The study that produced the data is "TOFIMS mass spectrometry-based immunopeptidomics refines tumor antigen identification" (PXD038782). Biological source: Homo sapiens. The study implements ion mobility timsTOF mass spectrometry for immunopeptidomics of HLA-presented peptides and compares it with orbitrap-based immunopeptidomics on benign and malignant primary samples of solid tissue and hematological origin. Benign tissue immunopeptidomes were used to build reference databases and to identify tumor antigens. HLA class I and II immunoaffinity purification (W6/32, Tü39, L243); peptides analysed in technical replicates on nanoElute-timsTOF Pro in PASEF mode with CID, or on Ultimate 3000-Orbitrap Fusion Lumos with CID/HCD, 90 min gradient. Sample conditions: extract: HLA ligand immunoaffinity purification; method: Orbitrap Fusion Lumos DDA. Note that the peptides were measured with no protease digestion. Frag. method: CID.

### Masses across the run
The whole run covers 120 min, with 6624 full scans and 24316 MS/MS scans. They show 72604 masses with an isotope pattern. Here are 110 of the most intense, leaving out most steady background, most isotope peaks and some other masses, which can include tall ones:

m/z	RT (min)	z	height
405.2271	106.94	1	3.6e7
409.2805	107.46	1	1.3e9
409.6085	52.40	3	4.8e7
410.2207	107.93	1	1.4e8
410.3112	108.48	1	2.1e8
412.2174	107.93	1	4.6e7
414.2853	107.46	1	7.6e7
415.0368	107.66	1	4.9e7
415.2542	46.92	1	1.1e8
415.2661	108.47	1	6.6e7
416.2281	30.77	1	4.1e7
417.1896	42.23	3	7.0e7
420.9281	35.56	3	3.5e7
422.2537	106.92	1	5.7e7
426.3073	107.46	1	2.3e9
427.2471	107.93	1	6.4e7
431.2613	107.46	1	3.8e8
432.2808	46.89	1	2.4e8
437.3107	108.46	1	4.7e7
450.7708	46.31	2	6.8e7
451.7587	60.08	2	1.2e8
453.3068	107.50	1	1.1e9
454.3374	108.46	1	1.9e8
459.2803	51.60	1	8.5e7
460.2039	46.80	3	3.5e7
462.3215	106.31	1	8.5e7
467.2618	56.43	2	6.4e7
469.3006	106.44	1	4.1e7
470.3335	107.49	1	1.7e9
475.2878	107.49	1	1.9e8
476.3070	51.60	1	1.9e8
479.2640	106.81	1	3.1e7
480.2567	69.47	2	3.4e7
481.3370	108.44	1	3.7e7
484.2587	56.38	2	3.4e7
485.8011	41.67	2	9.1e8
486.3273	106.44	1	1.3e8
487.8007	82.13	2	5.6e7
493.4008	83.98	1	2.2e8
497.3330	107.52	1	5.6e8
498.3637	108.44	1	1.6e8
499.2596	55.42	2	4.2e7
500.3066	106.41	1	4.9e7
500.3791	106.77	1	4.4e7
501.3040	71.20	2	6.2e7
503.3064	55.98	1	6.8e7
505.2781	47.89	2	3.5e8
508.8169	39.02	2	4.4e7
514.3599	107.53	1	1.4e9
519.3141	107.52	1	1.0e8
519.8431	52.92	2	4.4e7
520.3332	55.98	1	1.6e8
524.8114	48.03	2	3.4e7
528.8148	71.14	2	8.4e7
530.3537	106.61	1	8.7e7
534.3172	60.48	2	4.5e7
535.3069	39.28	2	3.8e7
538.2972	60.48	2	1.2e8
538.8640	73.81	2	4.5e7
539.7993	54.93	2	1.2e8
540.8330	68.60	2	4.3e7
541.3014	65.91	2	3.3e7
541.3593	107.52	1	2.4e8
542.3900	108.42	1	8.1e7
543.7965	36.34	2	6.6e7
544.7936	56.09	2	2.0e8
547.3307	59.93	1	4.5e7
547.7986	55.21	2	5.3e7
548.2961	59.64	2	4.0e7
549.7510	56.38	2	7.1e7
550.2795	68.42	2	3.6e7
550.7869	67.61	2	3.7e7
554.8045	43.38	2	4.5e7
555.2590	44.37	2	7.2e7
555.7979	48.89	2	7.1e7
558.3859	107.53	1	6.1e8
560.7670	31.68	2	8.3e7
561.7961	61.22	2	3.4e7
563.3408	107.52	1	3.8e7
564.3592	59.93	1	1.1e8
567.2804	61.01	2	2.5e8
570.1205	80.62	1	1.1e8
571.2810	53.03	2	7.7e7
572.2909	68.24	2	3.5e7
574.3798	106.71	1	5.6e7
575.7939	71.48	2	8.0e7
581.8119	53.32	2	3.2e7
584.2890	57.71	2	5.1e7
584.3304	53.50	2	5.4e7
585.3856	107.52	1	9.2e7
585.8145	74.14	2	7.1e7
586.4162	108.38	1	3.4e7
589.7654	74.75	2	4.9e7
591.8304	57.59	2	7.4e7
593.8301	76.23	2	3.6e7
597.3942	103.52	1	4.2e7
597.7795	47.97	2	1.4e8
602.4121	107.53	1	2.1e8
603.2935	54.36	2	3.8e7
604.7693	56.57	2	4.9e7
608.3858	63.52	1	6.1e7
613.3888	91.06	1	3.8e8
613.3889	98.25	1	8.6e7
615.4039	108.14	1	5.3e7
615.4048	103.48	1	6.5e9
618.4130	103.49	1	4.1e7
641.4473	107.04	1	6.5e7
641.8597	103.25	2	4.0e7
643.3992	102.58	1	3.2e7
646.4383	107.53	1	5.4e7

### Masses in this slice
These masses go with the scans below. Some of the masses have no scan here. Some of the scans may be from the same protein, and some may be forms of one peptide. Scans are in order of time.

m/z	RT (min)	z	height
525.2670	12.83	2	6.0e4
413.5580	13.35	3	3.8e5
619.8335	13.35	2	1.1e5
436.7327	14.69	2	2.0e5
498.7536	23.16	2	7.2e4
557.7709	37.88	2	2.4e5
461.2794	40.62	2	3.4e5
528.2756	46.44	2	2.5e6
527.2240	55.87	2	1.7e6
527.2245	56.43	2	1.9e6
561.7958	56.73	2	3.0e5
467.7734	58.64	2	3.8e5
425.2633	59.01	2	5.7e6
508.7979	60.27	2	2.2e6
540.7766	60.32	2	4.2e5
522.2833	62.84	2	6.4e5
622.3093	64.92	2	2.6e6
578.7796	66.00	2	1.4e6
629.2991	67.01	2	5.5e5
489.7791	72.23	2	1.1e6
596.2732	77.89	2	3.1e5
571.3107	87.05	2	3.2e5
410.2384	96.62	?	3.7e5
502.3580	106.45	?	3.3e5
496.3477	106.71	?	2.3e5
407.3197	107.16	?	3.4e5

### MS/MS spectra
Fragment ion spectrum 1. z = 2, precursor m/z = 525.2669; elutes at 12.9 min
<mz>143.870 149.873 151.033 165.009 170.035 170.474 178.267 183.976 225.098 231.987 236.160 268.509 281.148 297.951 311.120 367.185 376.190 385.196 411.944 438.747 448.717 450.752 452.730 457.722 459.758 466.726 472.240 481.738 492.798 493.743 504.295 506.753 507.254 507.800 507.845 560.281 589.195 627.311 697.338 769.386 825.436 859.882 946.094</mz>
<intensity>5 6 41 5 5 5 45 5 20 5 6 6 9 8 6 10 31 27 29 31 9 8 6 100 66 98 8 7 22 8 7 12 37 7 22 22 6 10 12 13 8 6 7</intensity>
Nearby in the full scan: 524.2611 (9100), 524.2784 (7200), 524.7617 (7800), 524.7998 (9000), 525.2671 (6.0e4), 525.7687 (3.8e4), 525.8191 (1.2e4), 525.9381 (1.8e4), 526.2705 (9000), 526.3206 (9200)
Explained peaks:
* 225.098 = b2
* 281.148 = y2
* 376.190 = b7-H2O++
* 385.196 = b7++
* 457.722 = b8-H2O++
* 466.726 = b8++
* 472.240 = b4-H2O
* 560.281 = y5
* 627.311 = b5
* 697.338 = y6
* 769.386 = b7
* 825.436 = y7
Call: HSKHHAAYV (prob. 99%)
From: Superoxide dismutase [Mn], mitochondrial (SOD2, P04179)

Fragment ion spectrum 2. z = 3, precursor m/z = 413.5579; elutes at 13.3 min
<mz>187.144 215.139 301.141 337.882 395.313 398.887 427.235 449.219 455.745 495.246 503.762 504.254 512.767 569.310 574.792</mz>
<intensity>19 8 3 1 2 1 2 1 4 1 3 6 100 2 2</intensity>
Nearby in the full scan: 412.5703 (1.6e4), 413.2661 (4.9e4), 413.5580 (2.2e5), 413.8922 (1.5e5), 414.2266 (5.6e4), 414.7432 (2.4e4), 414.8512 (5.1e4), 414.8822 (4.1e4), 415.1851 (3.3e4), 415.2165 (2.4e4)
Explained peaks:
* 187.144 = a2
* 215.139 = b2
* 427.235 = y7++
* 455.745 = y8++
* 503.762 = y9-H2O++
* 504.254 = y9-NH3++
* 512.767 = y9++
* 569.310 = y10++
Call: TINGHNAEVRK (prob. 90%)
From: Heterogeneous nuclear ribonucleoproteins A2/B1 (HNRNPA2B1, P22626)

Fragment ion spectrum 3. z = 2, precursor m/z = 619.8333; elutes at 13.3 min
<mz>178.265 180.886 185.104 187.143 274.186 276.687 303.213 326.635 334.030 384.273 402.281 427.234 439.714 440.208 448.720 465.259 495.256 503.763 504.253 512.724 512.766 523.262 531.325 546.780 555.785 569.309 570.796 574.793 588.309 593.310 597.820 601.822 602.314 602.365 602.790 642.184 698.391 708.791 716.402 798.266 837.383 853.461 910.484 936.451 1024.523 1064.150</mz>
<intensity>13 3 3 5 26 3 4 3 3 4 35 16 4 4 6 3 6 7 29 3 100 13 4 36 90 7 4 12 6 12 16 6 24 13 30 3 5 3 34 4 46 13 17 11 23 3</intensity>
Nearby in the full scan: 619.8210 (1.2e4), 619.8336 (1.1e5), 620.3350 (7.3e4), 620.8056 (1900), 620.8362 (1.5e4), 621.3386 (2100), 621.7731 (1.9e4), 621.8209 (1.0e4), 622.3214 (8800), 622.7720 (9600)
The same neutral mass as scan 2, in a different charge state and at about the same time. Shared peaks include that scan's y7++, y9++ and y10++.
Explained peaks:
* 187.143 = a2
* 303.213 = y2
* 384.273 = y3-H2O
* 402.281 = y3
* 427.234 = y7++
* 503.763 = y9-H2O++
* 504.253 = y9-NH3++
* 512.766 = y9++
* 523.262 = b5
* 531.325 = y4
* 546.780 = b10++
* 569.309 = y10++
* 602.365 = y5
* 698.391 = y6-H2O
* 716.402 = y6
* 837.383 = b8
* 853.461 = y7
* 910.484 = y8
* 936.451 = b9
* 1024.523 = y9
Call: TINGHNAEVRK (prob. 99%)
From: Heterogeneous nuclear ribonucleoproteins A2/B1 (HNRNPA2B1, P22626)

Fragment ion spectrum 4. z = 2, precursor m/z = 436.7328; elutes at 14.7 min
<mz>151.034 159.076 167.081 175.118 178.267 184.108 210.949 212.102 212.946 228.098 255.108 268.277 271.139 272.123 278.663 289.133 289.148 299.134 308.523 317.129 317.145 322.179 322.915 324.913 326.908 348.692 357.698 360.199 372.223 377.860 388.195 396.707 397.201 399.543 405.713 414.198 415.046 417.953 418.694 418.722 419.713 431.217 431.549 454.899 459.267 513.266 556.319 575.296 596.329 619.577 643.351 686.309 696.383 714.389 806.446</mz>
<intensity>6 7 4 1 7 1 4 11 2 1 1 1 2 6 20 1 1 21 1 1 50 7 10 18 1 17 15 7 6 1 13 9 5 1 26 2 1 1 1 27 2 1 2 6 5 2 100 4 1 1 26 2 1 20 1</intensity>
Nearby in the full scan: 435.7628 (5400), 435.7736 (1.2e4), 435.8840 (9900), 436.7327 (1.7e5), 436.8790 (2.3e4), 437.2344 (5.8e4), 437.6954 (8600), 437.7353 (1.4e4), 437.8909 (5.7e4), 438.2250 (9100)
Explained peaks:
* 159.076 = b2
* 175.118 = y1
* 212.102 = b3-H2O
* 278.663 = y5++
* 289.148 = a4
* 299.134 = b4-H2O
* 317.145 = b4
* 322.179 = y6++
* 348.692 = y7-H2O++
* 357.698 = y7++
* 360.199 = y3
* 414.198 = b5
* 459.267 = y4
* 513.266 = b6
* 556.319 = y5
* 643.351 = y6
* 696.383 = y7-H2O
* 714.389 = y7
Call: GTASPVANR (prob. 99%)
From: High affinity immunoglobulin alpha and immunoglobulin mu Fc receptor (FCAMR, Q8WWV6)

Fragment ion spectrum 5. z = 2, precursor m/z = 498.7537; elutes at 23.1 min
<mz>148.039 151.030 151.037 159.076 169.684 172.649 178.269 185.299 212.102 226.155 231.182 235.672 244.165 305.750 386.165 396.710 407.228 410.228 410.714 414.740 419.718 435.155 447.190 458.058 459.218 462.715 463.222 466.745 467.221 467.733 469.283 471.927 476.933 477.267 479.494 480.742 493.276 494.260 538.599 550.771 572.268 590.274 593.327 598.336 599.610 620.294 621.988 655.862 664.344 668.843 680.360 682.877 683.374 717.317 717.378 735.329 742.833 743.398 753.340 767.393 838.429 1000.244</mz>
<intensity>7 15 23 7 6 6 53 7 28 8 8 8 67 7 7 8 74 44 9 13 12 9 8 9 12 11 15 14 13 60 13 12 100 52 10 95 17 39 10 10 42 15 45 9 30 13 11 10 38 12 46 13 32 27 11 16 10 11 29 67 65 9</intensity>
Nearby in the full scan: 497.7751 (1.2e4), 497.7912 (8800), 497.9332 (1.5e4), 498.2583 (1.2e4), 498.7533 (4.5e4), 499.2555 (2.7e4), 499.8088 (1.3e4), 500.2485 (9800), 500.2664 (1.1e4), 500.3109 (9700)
Explained peaks:
* 159.076 = b2
* 212.102 = b3-H2O
* 226.155 = y2-H2O
* 244.165 = y2
* 386.165 = b5-H2O
* 407.228 = y3
* 410.714 = y8-H2O++
* 419.718 = y8++
* 494.260 = y4
* 572.268 = b7-H2O
* 590.274 = b7
* 593.327 = y5
* 680.360 = y6
* 735.329 = b8-H2O
* 753.340 = b8
* 767.393 = y7
* 838.429 = y8
Call: GTASSVSYPK (prob. 99%)
From: Frizzled-8 (FZD8, Q9H461)

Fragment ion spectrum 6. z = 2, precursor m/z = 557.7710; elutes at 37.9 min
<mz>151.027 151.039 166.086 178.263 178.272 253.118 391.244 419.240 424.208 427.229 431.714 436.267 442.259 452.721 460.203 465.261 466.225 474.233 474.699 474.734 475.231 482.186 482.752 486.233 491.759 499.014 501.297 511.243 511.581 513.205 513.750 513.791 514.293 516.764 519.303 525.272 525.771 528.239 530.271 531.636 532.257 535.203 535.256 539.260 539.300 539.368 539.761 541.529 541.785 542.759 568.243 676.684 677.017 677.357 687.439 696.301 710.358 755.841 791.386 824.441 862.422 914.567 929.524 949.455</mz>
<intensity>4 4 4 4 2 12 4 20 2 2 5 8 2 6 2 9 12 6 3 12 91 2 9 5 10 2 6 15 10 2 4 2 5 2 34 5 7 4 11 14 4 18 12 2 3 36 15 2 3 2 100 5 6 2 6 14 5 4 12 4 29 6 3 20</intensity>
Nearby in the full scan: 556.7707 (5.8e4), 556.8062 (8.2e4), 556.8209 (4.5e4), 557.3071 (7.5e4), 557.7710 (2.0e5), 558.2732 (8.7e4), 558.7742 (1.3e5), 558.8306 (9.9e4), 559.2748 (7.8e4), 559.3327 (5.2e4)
Explained peaks:
* 166.086 = y1
* 253.118 = y2
* 391.244 = a3
* 419.240 = b3
* 431.714 = b7++
* 466.225 = b8-H2O++
* 475.231 = b8++
* 525.771 = prec-CH4SO++
* 530.271 = b4-NH3
* 568.243 = y5
* 696.301 = y6
* 791.386 = b6
* 862.422 = b7
* 949.455 = b8
Call: RYVQPM[Oxidation]ASF (prob. 99%)
From: Transcription elongation factor SPT6 (SUPT6H, Q7KZ85)

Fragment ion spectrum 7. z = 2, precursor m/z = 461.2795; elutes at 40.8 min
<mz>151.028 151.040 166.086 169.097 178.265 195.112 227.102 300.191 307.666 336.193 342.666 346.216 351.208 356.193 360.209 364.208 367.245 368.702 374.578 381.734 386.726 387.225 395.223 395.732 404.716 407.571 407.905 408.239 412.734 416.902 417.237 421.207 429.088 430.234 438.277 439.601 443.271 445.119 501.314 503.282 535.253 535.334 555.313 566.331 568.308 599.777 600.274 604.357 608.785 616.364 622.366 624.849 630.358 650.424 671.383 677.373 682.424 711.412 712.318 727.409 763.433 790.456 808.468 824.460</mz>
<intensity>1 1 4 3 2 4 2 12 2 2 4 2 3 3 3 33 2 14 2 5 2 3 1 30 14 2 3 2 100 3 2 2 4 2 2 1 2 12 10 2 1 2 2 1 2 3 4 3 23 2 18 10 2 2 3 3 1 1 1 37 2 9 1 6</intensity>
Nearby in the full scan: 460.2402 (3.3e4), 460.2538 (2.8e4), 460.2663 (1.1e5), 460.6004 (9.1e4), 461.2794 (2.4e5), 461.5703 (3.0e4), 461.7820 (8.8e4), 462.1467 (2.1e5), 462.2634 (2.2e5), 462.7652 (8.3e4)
Explained peaks:
* 300.191 = y3
* 351.208 = b7-H2O++
* 360.209 = b7++
* 367.245 = b3
* 386.726 = b8-H2O++
* 387.225 = y4
* 395.732 = b8++
* 535.334 = b5
* 555.313 = y6
* 604.357 = b6-H2O
* 622.366 = b6
* 711.412 = y7
* 790.456 = b8
* 808.468 = y8
Call: LPRPASPAL (prob. 99%)
From: Microtubule-associated protein 1A (MAP1A, P78559)

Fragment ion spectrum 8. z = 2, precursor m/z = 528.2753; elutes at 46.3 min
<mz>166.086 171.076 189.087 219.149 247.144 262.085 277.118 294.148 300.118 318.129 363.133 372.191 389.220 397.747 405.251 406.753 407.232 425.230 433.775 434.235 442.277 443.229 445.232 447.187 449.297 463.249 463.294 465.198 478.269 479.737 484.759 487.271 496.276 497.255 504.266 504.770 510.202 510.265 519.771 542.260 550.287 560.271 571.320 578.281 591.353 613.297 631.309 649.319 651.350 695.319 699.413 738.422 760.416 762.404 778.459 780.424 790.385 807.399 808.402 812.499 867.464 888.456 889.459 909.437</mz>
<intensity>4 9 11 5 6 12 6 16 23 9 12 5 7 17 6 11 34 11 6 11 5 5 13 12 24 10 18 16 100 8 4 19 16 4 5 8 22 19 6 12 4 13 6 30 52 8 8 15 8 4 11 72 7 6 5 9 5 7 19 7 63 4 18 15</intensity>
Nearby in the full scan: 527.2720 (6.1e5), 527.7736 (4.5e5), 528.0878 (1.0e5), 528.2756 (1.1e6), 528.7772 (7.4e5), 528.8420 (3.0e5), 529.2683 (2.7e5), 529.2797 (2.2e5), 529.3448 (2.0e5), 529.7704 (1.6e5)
Explained peaks:
* 171.076 = b2-H2O
* 189.087 = b2
* 277.118 = y2-NH3
* 294.148 = y2
* 300.118 = b3-H2O
* 318.129 = b3
* 389.220 = y3-H2O
* 407.232 = y3
* 425.230 = y7-H2O++
* 434.235 = y7++
* 447.187 = b4-H2O
* 465.198 = b4
* 478.269 = y4
* 484.759 = y8++
* 496.276 = prec-CH4SO++
* 550.287 = a5
* 560.271 = b5-H2O
* 578.281 = b5
* 591.353 = y5
* 631.309 = b6-H2O
* 649.319 = b6
* 738.422 = y6
* 762.404 = b7
* 867.464 = y7
* 909.437 = b8
Call: STEFLALM[Oxidation]K (prob. 99%)
From: Cytoplasmic dynein 1 heavy chain 1 (DYNC1H1, Q14204)

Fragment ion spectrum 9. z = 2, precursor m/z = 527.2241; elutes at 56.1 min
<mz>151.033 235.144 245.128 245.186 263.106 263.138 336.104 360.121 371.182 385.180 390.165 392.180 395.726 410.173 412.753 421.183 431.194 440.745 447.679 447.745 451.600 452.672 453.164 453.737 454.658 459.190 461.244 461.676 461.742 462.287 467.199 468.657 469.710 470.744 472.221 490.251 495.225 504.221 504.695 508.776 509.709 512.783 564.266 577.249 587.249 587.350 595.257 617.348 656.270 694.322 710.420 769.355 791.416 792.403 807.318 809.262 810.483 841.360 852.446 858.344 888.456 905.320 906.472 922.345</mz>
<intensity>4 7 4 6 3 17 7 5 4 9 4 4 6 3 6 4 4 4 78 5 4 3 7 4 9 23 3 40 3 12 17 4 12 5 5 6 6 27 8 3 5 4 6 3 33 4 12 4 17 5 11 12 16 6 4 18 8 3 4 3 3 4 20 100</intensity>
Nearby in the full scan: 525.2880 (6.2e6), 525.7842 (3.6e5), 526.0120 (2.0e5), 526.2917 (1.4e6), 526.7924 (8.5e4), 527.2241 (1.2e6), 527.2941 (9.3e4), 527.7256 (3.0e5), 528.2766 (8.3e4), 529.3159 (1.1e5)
Explained peaks:
* 263.138 = y2
* 360.121 = b3
* 431.194 = a4
* 459.190 = b4
* 467.199 = y4
* 495.225 = prec-CH4SO++
* 577.249 = y5-H2O
* 587.249 = b5
* 595.257 = y5
* 694.322 = y6
Call: PM[Oxidation]DVQTCIM (prob. 95%)
From: Glycine receptor subunit alpha-1 (GLRA1, P23415) (or a close relative)

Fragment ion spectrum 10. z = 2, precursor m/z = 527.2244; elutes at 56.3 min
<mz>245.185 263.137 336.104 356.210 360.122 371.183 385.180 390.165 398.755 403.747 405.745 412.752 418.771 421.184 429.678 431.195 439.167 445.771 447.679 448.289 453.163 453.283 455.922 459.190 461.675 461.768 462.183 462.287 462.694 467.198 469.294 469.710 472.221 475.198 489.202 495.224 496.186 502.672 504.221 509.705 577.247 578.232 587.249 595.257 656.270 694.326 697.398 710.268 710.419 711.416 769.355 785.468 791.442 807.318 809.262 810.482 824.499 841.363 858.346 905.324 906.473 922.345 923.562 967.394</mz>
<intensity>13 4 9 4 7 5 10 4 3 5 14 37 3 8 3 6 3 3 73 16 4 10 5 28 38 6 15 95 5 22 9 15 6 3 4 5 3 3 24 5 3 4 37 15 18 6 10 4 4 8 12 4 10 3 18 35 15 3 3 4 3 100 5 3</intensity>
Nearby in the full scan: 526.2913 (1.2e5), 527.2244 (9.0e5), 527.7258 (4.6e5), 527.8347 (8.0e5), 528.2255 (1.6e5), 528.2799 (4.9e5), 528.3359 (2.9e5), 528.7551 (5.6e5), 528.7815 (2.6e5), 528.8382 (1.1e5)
Same precursor as scan 9 and at about the same time. The peaks in common include that scan's b3, b4, b5, y4, y5 and y6.
Explained peaks:
* 360.122 = b3
* 431.195 = a4
* 459.190 = b4
* 467.198 = y4
* 495.224 = prec-CH4SO++
* 577.247 = y5-H2O
* 578.232 = y5-NH3
* 587.249 = b5
* 595.257 = y5
* 694.326 = y6
Call: PM[Oxidation]DVQTCIM (prob. 90%)
From: Glycine receptor subunit alpha-1 (GLRA1, P23415) (or a close relative)

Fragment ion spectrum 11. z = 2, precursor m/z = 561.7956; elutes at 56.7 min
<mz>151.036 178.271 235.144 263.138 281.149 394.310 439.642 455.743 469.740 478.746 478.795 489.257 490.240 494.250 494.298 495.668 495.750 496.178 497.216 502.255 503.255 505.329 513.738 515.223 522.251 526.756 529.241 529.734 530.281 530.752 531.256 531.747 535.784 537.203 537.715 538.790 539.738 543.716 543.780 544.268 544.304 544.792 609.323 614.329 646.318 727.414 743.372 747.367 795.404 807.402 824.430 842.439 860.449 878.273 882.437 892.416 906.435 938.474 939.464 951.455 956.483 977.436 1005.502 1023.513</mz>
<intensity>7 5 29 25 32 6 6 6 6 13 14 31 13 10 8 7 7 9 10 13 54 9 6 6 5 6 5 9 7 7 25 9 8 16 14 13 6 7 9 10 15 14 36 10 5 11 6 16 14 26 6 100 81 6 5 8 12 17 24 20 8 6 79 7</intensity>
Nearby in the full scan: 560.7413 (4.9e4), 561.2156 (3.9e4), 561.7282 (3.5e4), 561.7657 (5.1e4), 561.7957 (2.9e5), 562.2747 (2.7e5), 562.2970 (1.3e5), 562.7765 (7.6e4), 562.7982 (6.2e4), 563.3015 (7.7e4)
Explained peaks:
* 235.144 = a2
* 263.138 = b2
* 281.149 = y2
* 494.250 = b8-H2O++
* 503.255 = b8++
* 529.241 = int. HLDY
* 614.329 = b5
* 646.318 = y5
* 727.414 = b6
* 747.367 = y6
* 824.430 = b7-H2O
* 842.439 = b7
* 860.449 = y7
* 1005.502 = b8
* 1023.513 = y8
Call: VYLTHLDYV (prob. 99%)
From: Exportin-1 (XPO1, O14980)

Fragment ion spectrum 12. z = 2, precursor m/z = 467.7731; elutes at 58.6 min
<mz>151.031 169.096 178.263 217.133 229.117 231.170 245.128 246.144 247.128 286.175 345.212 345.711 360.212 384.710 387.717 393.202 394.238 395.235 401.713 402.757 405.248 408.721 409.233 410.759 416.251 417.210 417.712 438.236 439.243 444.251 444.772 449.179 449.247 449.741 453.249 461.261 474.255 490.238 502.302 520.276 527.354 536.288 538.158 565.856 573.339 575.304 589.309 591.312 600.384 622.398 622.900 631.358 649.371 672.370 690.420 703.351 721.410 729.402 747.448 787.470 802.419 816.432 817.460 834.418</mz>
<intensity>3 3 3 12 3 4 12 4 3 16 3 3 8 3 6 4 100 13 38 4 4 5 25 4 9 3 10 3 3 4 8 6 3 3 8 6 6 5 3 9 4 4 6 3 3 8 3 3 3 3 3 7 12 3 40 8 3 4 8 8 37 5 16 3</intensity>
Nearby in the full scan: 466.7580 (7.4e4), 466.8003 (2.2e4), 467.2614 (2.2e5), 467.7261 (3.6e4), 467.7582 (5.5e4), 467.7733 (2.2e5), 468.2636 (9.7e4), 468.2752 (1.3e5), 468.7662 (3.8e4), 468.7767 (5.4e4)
Explained peaks:
* 169.096 = int. PA
* 217.133 = a2
* 245.128 = b2
* 286.175 = y3
* 345.711 = y6++
* 394.238 = y7++
* 405.248 = int. YKI
* 409.233 = b7++
* 502.302 = int. PYKI
* 527.354 = y5
* 536.288 = b4
* 631.358 = b5-H2O
* 649.371 = b5
* 690.420 = y6
* 729.402 = b6-NH3
* 787.470 = y7
* 817.460 = b7
Call: FPYKIPAV (prob. 99%)
From: Cytoplasmic dynein 1 light intermediate chain 1 (DYNC1LI1, Q9Y6G9)
Likely interfering peptide: DAFRVNVI, 2+, precursor 467.26. Ions: y2 231.170, y3 345.212, b4 490.238, b5 589.309, y5 600.384, b6 703.351, y6 747.448, b7 802.419

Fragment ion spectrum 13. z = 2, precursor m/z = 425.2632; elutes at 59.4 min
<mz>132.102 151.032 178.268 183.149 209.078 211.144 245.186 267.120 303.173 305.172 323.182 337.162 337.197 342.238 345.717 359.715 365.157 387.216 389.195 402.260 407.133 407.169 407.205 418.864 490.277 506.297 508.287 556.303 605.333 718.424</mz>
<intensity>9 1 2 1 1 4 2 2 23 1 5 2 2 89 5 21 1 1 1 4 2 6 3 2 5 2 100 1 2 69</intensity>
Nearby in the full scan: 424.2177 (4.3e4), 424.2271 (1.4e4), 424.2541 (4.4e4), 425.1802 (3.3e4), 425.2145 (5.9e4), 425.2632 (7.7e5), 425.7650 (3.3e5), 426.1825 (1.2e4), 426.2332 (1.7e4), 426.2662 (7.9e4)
Explained peaks: nothing assigned
Call: unassigned

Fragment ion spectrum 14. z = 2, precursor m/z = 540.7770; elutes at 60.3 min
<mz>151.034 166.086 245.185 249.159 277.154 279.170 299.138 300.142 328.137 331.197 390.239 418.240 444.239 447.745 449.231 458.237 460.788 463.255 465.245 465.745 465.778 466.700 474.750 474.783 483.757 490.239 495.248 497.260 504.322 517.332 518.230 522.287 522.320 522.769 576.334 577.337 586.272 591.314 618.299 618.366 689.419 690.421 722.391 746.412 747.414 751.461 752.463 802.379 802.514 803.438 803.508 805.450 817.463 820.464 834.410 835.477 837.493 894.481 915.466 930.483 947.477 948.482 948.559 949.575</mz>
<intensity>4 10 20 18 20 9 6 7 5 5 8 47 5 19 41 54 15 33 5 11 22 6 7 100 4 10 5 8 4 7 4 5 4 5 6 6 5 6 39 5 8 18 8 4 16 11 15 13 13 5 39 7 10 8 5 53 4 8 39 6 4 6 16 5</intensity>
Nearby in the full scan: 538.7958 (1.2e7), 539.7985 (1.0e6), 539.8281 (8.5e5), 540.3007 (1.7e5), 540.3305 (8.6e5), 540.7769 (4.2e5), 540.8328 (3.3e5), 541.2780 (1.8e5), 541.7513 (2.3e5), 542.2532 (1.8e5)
Explained peaks:
* 166.086 = y1
* 279.170 = y2
* 447.745 = y7++
* 449.231 = b8-H2O++
* 458.237 = b8++
* 463.255 = y4
* 474.750 = y8-NH3++
* 490.239 = b4
* 591.314 = y5
* 618.299 = b5
* 747.414 = y6
* 802.379 = b7
* 894.481 = y7
* 915.466 = b8
Call: DAFRQPSLF (prob. 99%)
From: Mitogen-activated protein kinase kinase kinase 5 (MAP3K5, Q99683)

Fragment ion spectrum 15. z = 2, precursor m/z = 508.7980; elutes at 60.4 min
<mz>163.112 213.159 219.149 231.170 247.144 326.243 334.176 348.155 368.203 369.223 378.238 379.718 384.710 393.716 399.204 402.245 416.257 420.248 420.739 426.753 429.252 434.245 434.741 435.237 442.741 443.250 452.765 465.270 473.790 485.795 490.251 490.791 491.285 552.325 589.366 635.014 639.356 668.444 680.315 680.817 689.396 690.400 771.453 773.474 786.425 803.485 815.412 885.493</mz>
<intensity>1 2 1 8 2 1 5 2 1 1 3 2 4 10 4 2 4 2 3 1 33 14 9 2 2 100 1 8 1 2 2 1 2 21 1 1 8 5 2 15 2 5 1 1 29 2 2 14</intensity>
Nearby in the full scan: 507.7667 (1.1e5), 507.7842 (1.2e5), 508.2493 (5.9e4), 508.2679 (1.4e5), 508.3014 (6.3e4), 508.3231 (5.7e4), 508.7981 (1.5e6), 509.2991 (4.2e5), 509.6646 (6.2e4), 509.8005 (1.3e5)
Explained peaks:
* 213.159 = y2-H2O
* 219.149 = int. FV-CO
* 231.170 = y2
* 247.144 = int. FV
* 334.176 = int. SFV
* 368.203 = b3
* 378.238 = y3
* 384.710 = b7-H2O++
* 393.716 = b7++
* 434.245 = b8-H2O++
* 434.741 = b8-NH3++
* 443.250 = b8++
* 465.270 = y4
* 552.325 = b5
* 639.356 = b6
* 786.425 = b7
* 885.493 = b8
Call: NPRALSFVL (prob. 98%)
From: 2'-5'-oligoadenylate synthase 1 (OAS1, P00973)

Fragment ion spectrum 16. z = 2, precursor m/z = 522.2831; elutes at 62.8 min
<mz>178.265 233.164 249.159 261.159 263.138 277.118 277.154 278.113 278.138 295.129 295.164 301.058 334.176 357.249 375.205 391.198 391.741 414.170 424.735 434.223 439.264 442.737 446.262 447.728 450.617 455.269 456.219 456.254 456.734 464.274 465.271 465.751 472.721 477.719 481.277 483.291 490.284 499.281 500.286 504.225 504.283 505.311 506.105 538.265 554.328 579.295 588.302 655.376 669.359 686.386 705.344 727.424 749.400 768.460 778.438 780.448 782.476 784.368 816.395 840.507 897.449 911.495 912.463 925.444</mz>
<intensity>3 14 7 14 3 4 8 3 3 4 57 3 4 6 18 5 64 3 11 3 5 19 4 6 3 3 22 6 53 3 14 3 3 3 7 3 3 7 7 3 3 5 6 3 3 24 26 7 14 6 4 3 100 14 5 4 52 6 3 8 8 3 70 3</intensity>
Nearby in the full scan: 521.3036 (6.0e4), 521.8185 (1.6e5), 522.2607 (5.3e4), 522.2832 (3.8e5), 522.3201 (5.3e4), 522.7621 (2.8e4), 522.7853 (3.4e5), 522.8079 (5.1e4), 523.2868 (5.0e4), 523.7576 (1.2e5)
Explained peaks:
* 295.164 = y2
* 334.176 = int. GLY
* 375.205 = b3
* 447.728 = b8-H2O++
* 456.734 = b8++
* 465.271 = y4
* 490.284 = prec-CH4SO++
* 579.295 = b5
* 669.359 = y6
* 749.400 = b7
* 816.395 = y7
* 912.463 = b8
Call: KVM[Oxidation]GFGLYL (prob. 99%)
From: Cytoplasmic FMR1-interacting protein 1 (CYFIP1, Q7L576) (or a close relative)
Likely interfering peptide: LYLTATHLI, 2+, precursor 522.81. Ions: b2 277.154, y4 483.291, y5 554.328, y6 655.376, y7 768.460

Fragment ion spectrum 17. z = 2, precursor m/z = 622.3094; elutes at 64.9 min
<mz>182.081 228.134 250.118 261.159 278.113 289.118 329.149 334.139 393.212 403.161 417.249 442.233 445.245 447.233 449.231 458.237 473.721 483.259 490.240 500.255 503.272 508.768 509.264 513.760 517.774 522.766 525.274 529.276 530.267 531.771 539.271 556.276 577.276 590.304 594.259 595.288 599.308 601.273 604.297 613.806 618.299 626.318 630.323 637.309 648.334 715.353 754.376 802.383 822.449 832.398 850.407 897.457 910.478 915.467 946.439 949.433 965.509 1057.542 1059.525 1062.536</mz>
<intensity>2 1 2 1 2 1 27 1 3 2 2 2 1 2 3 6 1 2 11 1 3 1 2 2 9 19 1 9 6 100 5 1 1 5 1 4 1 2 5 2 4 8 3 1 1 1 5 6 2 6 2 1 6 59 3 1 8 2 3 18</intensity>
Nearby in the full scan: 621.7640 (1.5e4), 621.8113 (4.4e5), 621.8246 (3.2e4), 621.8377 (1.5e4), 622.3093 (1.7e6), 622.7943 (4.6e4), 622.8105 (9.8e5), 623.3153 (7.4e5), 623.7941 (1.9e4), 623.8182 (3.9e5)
Against scan 14, the neutral mass is about 163.06 Da heavier. Recurring here: that scan's b4, b5, b7, b8 and b8++. Shifted by that mass: scan 14's y1 to 329.149 (y2 here), y2 to 442.233 (y3 here), y4 to 626.318 (y5 here), y5 to 754.376 (y6 here), y6 to 910.478 (y7 here).
Explained peaks:
* 182.081 = y1
* 261.159 = int. LF
* 329.149 = y2
* 334.139 = b3
* 442.233 = y3
* 445.245 = int. PSLF
* 447.233 = y7-NH3++
* 449.231 = b8-H2O++
* 458.237 = b8++
* 490.240 = b4
* 503.272 = int. AFRQ
* 522.766 = b9-H2O++
* 529.276 = y8++
* 531.771 = b9++
* 556.276 = y9-NH3++
* 590.304 = a5
* 601.273 = b5-NH3
* 618.299 = b5
* 626.318 = y5
* 715.353 = b6
* 754.376 = y6
* 802.383 = b7
* 897.457 = b8-H2O
* 910.478 = y7
* 915.467 = b8
* 1057.542 = y8
* 1062.536 = b9
Call: DAFRQPSLFY (prob. 99%)
From: Mitogen-activated protein kinase kinase kinase 5 (MAP3K5, Q99683)

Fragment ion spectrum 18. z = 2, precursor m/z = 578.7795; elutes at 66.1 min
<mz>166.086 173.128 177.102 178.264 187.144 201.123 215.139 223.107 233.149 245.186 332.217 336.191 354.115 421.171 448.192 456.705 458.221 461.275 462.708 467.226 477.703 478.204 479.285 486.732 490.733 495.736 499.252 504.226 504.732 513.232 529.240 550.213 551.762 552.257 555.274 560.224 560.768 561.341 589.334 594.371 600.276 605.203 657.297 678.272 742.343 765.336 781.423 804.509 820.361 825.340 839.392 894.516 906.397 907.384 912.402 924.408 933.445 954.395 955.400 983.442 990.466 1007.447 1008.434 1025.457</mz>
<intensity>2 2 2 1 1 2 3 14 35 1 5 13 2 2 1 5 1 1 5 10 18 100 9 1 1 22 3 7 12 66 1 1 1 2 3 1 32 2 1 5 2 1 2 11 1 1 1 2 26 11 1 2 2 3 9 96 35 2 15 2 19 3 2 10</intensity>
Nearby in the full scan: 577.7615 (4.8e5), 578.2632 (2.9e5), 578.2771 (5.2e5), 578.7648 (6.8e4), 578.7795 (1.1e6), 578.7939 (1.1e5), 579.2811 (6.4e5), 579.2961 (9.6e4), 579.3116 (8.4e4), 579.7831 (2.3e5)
Explained peaks:
* 215.139 = y2-H2O
* 233.149 = y2
* 332.217 = y3
* 421.171 = b3
* 461.275 = y4-H2O
* 479.285 = y4
* 550.213 = b4
* 589.334 = y5-H2O
* 678.272 = b5
* 825.340 = b6
* 906.397 = b7-H2O
* 907.384 = b7-NH3
* 924.408 = b7
* 1007.447 = b8-H2O
* 1008.434 = b8-NH3
* 1025.457 = b8
Call: QYEEQFVTL (prob. 99%)
From: Exportin-1 (XPO1, O14980)

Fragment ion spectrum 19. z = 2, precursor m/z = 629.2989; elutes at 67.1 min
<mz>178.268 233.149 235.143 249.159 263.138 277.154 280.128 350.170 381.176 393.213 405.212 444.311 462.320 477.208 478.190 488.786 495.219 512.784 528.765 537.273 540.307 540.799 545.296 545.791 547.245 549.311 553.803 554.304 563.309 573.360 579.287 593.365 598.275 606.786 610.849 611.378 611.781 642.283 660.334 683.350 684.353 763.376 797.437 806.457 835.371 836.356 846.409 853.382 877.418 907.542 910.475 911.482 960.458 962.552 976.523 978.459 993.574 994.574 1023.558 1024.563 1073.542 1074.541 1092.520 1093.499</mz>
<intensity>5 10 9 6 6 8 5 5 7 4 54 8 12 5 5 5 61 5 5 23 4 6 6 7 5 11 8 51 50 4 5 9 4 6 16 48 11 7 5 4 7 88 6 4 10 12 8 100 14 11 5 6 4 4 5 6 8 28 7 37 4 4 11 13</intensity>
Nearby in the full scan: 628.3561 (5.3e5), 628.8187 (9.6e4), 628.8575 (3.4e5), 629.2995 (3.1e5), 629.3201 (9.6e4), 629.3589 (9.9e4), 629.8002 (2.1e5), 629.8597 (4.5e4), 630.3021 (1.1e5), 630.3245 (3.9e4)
Explained peaks:
* 249.159 = a2
* 277.154 = b2
* 280.128 = y2
* 381.176 = y3
* 405.212 = b3
* 477.208 = y4-H2O
* 478.190 = y4-NH3
* 495.219 = y4
* 642.283 = y5
* 763.376 = b6
* 835.371 = y7-H2O
* 836.356 = y7-NH3
* 853.382 = y7
* 877.418 = b7
* 960.458 = b8-H2O
* 978.459 = b8
Call: LYQPNFNTNF (prob. 99%)
From: Cytoplasmic FMR1-interacting protein 1 (CYFIP1, Q7L576)
Likely interfering peptide: VYSPHVLNLTL, 2+, precursor 628.36. Ions: y2 233.149, b2 263.138, b3 350.170, y5 573.360, b6 683.350, b8 910.475, y9 993.574, b9 1023.558

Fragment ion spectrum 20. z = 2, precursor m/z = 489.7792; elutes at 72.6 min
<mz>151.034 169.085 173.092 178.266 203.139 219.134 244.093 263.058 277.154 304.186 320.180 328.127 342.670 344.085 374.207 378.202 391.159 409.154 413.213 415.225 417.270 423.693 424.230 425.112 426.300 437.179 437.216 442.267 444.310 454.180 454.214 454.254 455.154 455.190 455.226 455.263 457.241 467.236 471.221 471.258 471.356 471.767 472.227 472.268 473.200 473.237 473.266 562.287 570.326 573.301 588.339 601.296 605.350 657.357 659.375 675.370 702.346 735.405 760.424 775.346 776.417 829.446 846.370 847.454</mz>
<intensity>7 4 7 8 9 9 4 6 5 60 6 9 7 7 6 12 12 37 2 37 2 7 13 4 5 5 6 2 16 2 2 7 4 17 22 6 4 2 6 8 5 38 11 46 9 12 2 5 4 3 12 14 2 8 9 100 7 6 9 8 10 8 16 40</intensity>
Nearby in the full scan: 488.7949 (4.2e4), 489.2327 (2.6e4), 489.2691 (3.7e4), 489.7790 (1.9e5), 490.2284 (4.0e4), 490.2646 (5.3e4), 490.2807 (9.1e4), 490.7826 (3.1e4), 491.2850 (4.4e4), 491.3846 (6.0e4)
Explained peaks:
* 203.139 = y2
* 304.186 = y3
* 374.207 = b3
* 378.202 = int. YLT
* 417.270 = y4
* 457.241 = b4-H2O
* 562.287 = b5
* 605.350 = y6
* 657.357 = b6-H2O
* 675.370 = b6
* 776.417 = b7
* 829.446 = b8-H2O
* 847.454 = b8
Call: PYLTSITAL (prob. 99%)
From: Microtubule-associated protein 1A (MAP1A, P78559)

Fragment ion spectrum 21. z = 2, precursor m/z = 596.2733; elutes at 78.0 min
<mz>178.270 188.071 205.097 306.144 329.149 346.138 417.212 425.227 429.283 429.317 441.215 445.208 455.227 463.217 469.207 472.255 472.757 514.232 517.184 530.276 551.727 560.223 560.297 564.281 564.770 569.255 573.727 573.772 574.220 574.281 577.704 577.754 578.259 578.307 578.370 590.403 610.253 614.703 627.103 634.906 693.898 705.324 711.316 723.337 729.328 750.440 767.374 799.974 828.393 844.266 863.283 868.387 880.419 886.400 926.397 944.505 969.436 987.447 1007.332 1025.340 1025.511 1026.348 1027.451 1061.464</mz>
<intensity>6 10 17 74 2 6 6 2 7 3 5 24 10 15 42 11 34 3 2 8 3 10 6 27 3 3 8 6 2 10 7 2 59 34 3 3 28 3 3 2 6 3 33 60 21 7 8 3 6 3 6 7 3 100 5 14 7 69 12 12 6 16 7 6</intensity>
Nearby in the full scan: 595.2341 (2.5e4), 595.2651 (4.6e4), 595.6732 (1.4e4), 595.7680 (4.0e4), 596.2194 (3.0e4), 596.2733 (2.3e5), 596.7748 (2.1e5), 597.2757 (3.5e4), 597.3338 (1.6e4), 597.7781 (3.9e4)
Explained peaks:
* 205.097 = y1
* 306.144 = y2
* 346.138 = b3-H2O
* 445.208 = b4-H2O
* 463.217 = b4
* 469.207 = y3
* 564.281 = y4-H2O
* 610.253 = b5
* 705.324 = b6-H2O
* 711.316 = y5-H2O
* 723.337 = b6
* 729.328 = y5
* 828.393 = y6
* 868.387 = b7-H2O
* 886.400 = b7
* 969.436 = b8-H2O
* 987.447 = b8
Call: EYAVM[Oxidation]LYTW (prob. 99%)
From: Cytoplasmic FMR1-interacting protein 1 (CYFIP1, Q7L576) (or a close relative)

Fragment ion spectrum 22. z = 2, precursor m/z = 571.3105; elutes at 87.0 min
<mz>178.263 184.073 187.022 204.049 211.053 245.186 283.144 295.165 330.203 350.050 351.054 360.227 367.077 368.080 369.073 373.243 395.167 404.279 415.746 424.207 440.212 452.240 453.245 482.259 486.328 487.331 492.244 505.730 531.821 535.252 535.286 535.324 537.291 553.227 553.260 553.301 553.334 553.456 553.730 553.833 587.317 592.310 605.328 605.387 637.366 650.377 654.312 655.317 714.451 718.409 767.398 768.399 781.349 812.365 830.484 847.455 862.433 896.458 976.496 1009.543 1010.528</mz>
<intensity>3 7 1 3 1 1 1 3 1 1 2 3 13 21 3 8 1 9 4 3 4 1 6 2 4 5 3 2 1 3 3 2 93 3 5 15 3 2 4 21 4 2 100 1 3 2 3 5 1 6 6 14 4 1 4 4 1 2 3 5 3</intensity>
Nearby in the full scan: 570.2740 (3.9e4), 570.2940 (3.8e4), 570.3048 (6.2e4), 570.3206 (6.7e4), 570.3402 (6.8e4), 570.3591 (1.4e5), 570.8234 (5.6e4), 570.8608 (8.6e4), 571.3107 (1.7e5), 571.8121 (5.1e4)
Explained peaks:
* 295.165 = y2
* 424.207 = y3
* 492.244 = b5
* 537.291 = y4
* 587.317 = b6-H2O
* 605.328 = b6
* 650.377 = y5
* 718.409 = b7
* 847.455 = b8
Call: VYSAAILEYL (prob. 99%)
From: Histone H2A.Z (H2AZ1, P0C0S5) (or a close relative)

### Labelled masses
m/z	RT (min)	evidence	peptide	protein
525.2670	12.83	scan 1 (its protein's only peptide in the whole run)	HSKHHAAYV	SOD2 (rests on one peptide)
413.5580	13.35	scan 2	TINGHNAEVRK	HNRNPA2B1
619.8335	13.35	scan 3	TINGHNAEVRK	HNRNPA2B1
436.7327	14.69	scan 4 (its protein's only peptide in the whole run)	GTASPVANR	FCAMR (rests on one peptide)
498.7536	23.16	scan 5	GTASSVSYPK	FZD8
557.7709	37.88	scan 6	RYVQPM[Oxidation]ASF	SUPT6H
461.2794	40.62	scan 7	LPRPASPAL	MAP1A
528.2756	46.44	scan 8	STEFLALM[Oxidation]K	DYNC1H1
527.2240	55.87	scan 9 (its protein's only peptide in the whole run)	PM[Oxidation]DVQTCIM	GLRA1 (or a close relative) (rests on one peptide)
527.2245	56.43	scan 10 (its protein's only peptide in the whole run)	PM[Oxidation]DVQTCIM	GLRA1 (or a close relative) (rests on one peptide)
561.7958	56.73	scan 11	VYLTHLDYV	XPO1
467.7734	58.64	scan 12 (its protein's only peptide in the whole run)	FPYKIPAV	DYNC1LI1 (rests on one peptide)
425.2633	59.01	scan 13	unassigned	-
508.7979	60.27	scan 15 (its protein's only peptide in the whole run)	NPRALSFVL	OAS1 (rests on one peptide)
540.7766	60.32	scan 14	DAFRQPSLF	MAP3K5
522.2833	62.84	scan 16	KVM[Oxidation]GFGLYL	CYFIP1 (or a close relative)
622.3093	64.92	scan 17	DAFRQPSLFY	MAP3K5
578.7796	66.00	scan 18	QYEEQFVTL	XPO1
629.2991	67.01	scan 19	LYQPNFNTNF	CYFIP1
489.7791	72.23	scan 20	PYLTSITAL	MAP1A
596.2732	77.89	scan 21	EYAVM[Oxidation]LYTW	CYFIP1 (or a close relative)
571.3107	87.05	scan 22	VYSAAILEYL	H2AZ1 (or a close relative)
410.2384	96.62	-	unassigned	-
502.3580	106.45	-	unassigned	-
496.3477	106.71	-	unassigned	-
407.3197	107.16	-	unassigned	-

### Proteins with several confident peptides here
- Scans 7 and 20: 2 peptides of Microtubule-associated protein 1A (MAP1A, P78559). These scans cover residues 242-250 and 2247-2255 of its 2803 residues.
- Scans 11 and 18: 2 peptides of Exportin-1 (XPO1, O14980). These scans cover residues 278-286 and 462-470 of its 1071 residues.
- Scans 14 and 17: 2 peptides of Mitogen-activated protein kinase kinase kinase 5 (MAP3K5, Q99683). These scans cover residues 158-167 of its 1374 residues.
- Scans 16, 19 and 21: 3 peptides of Cytoplasmic FMR1-interacting protein 1 (CYFIP1, Q7L576). These scans cover residues 37-46, 78-86 and 265-273 of its 1253 residues. 2 of the peptides could also come from a close relative.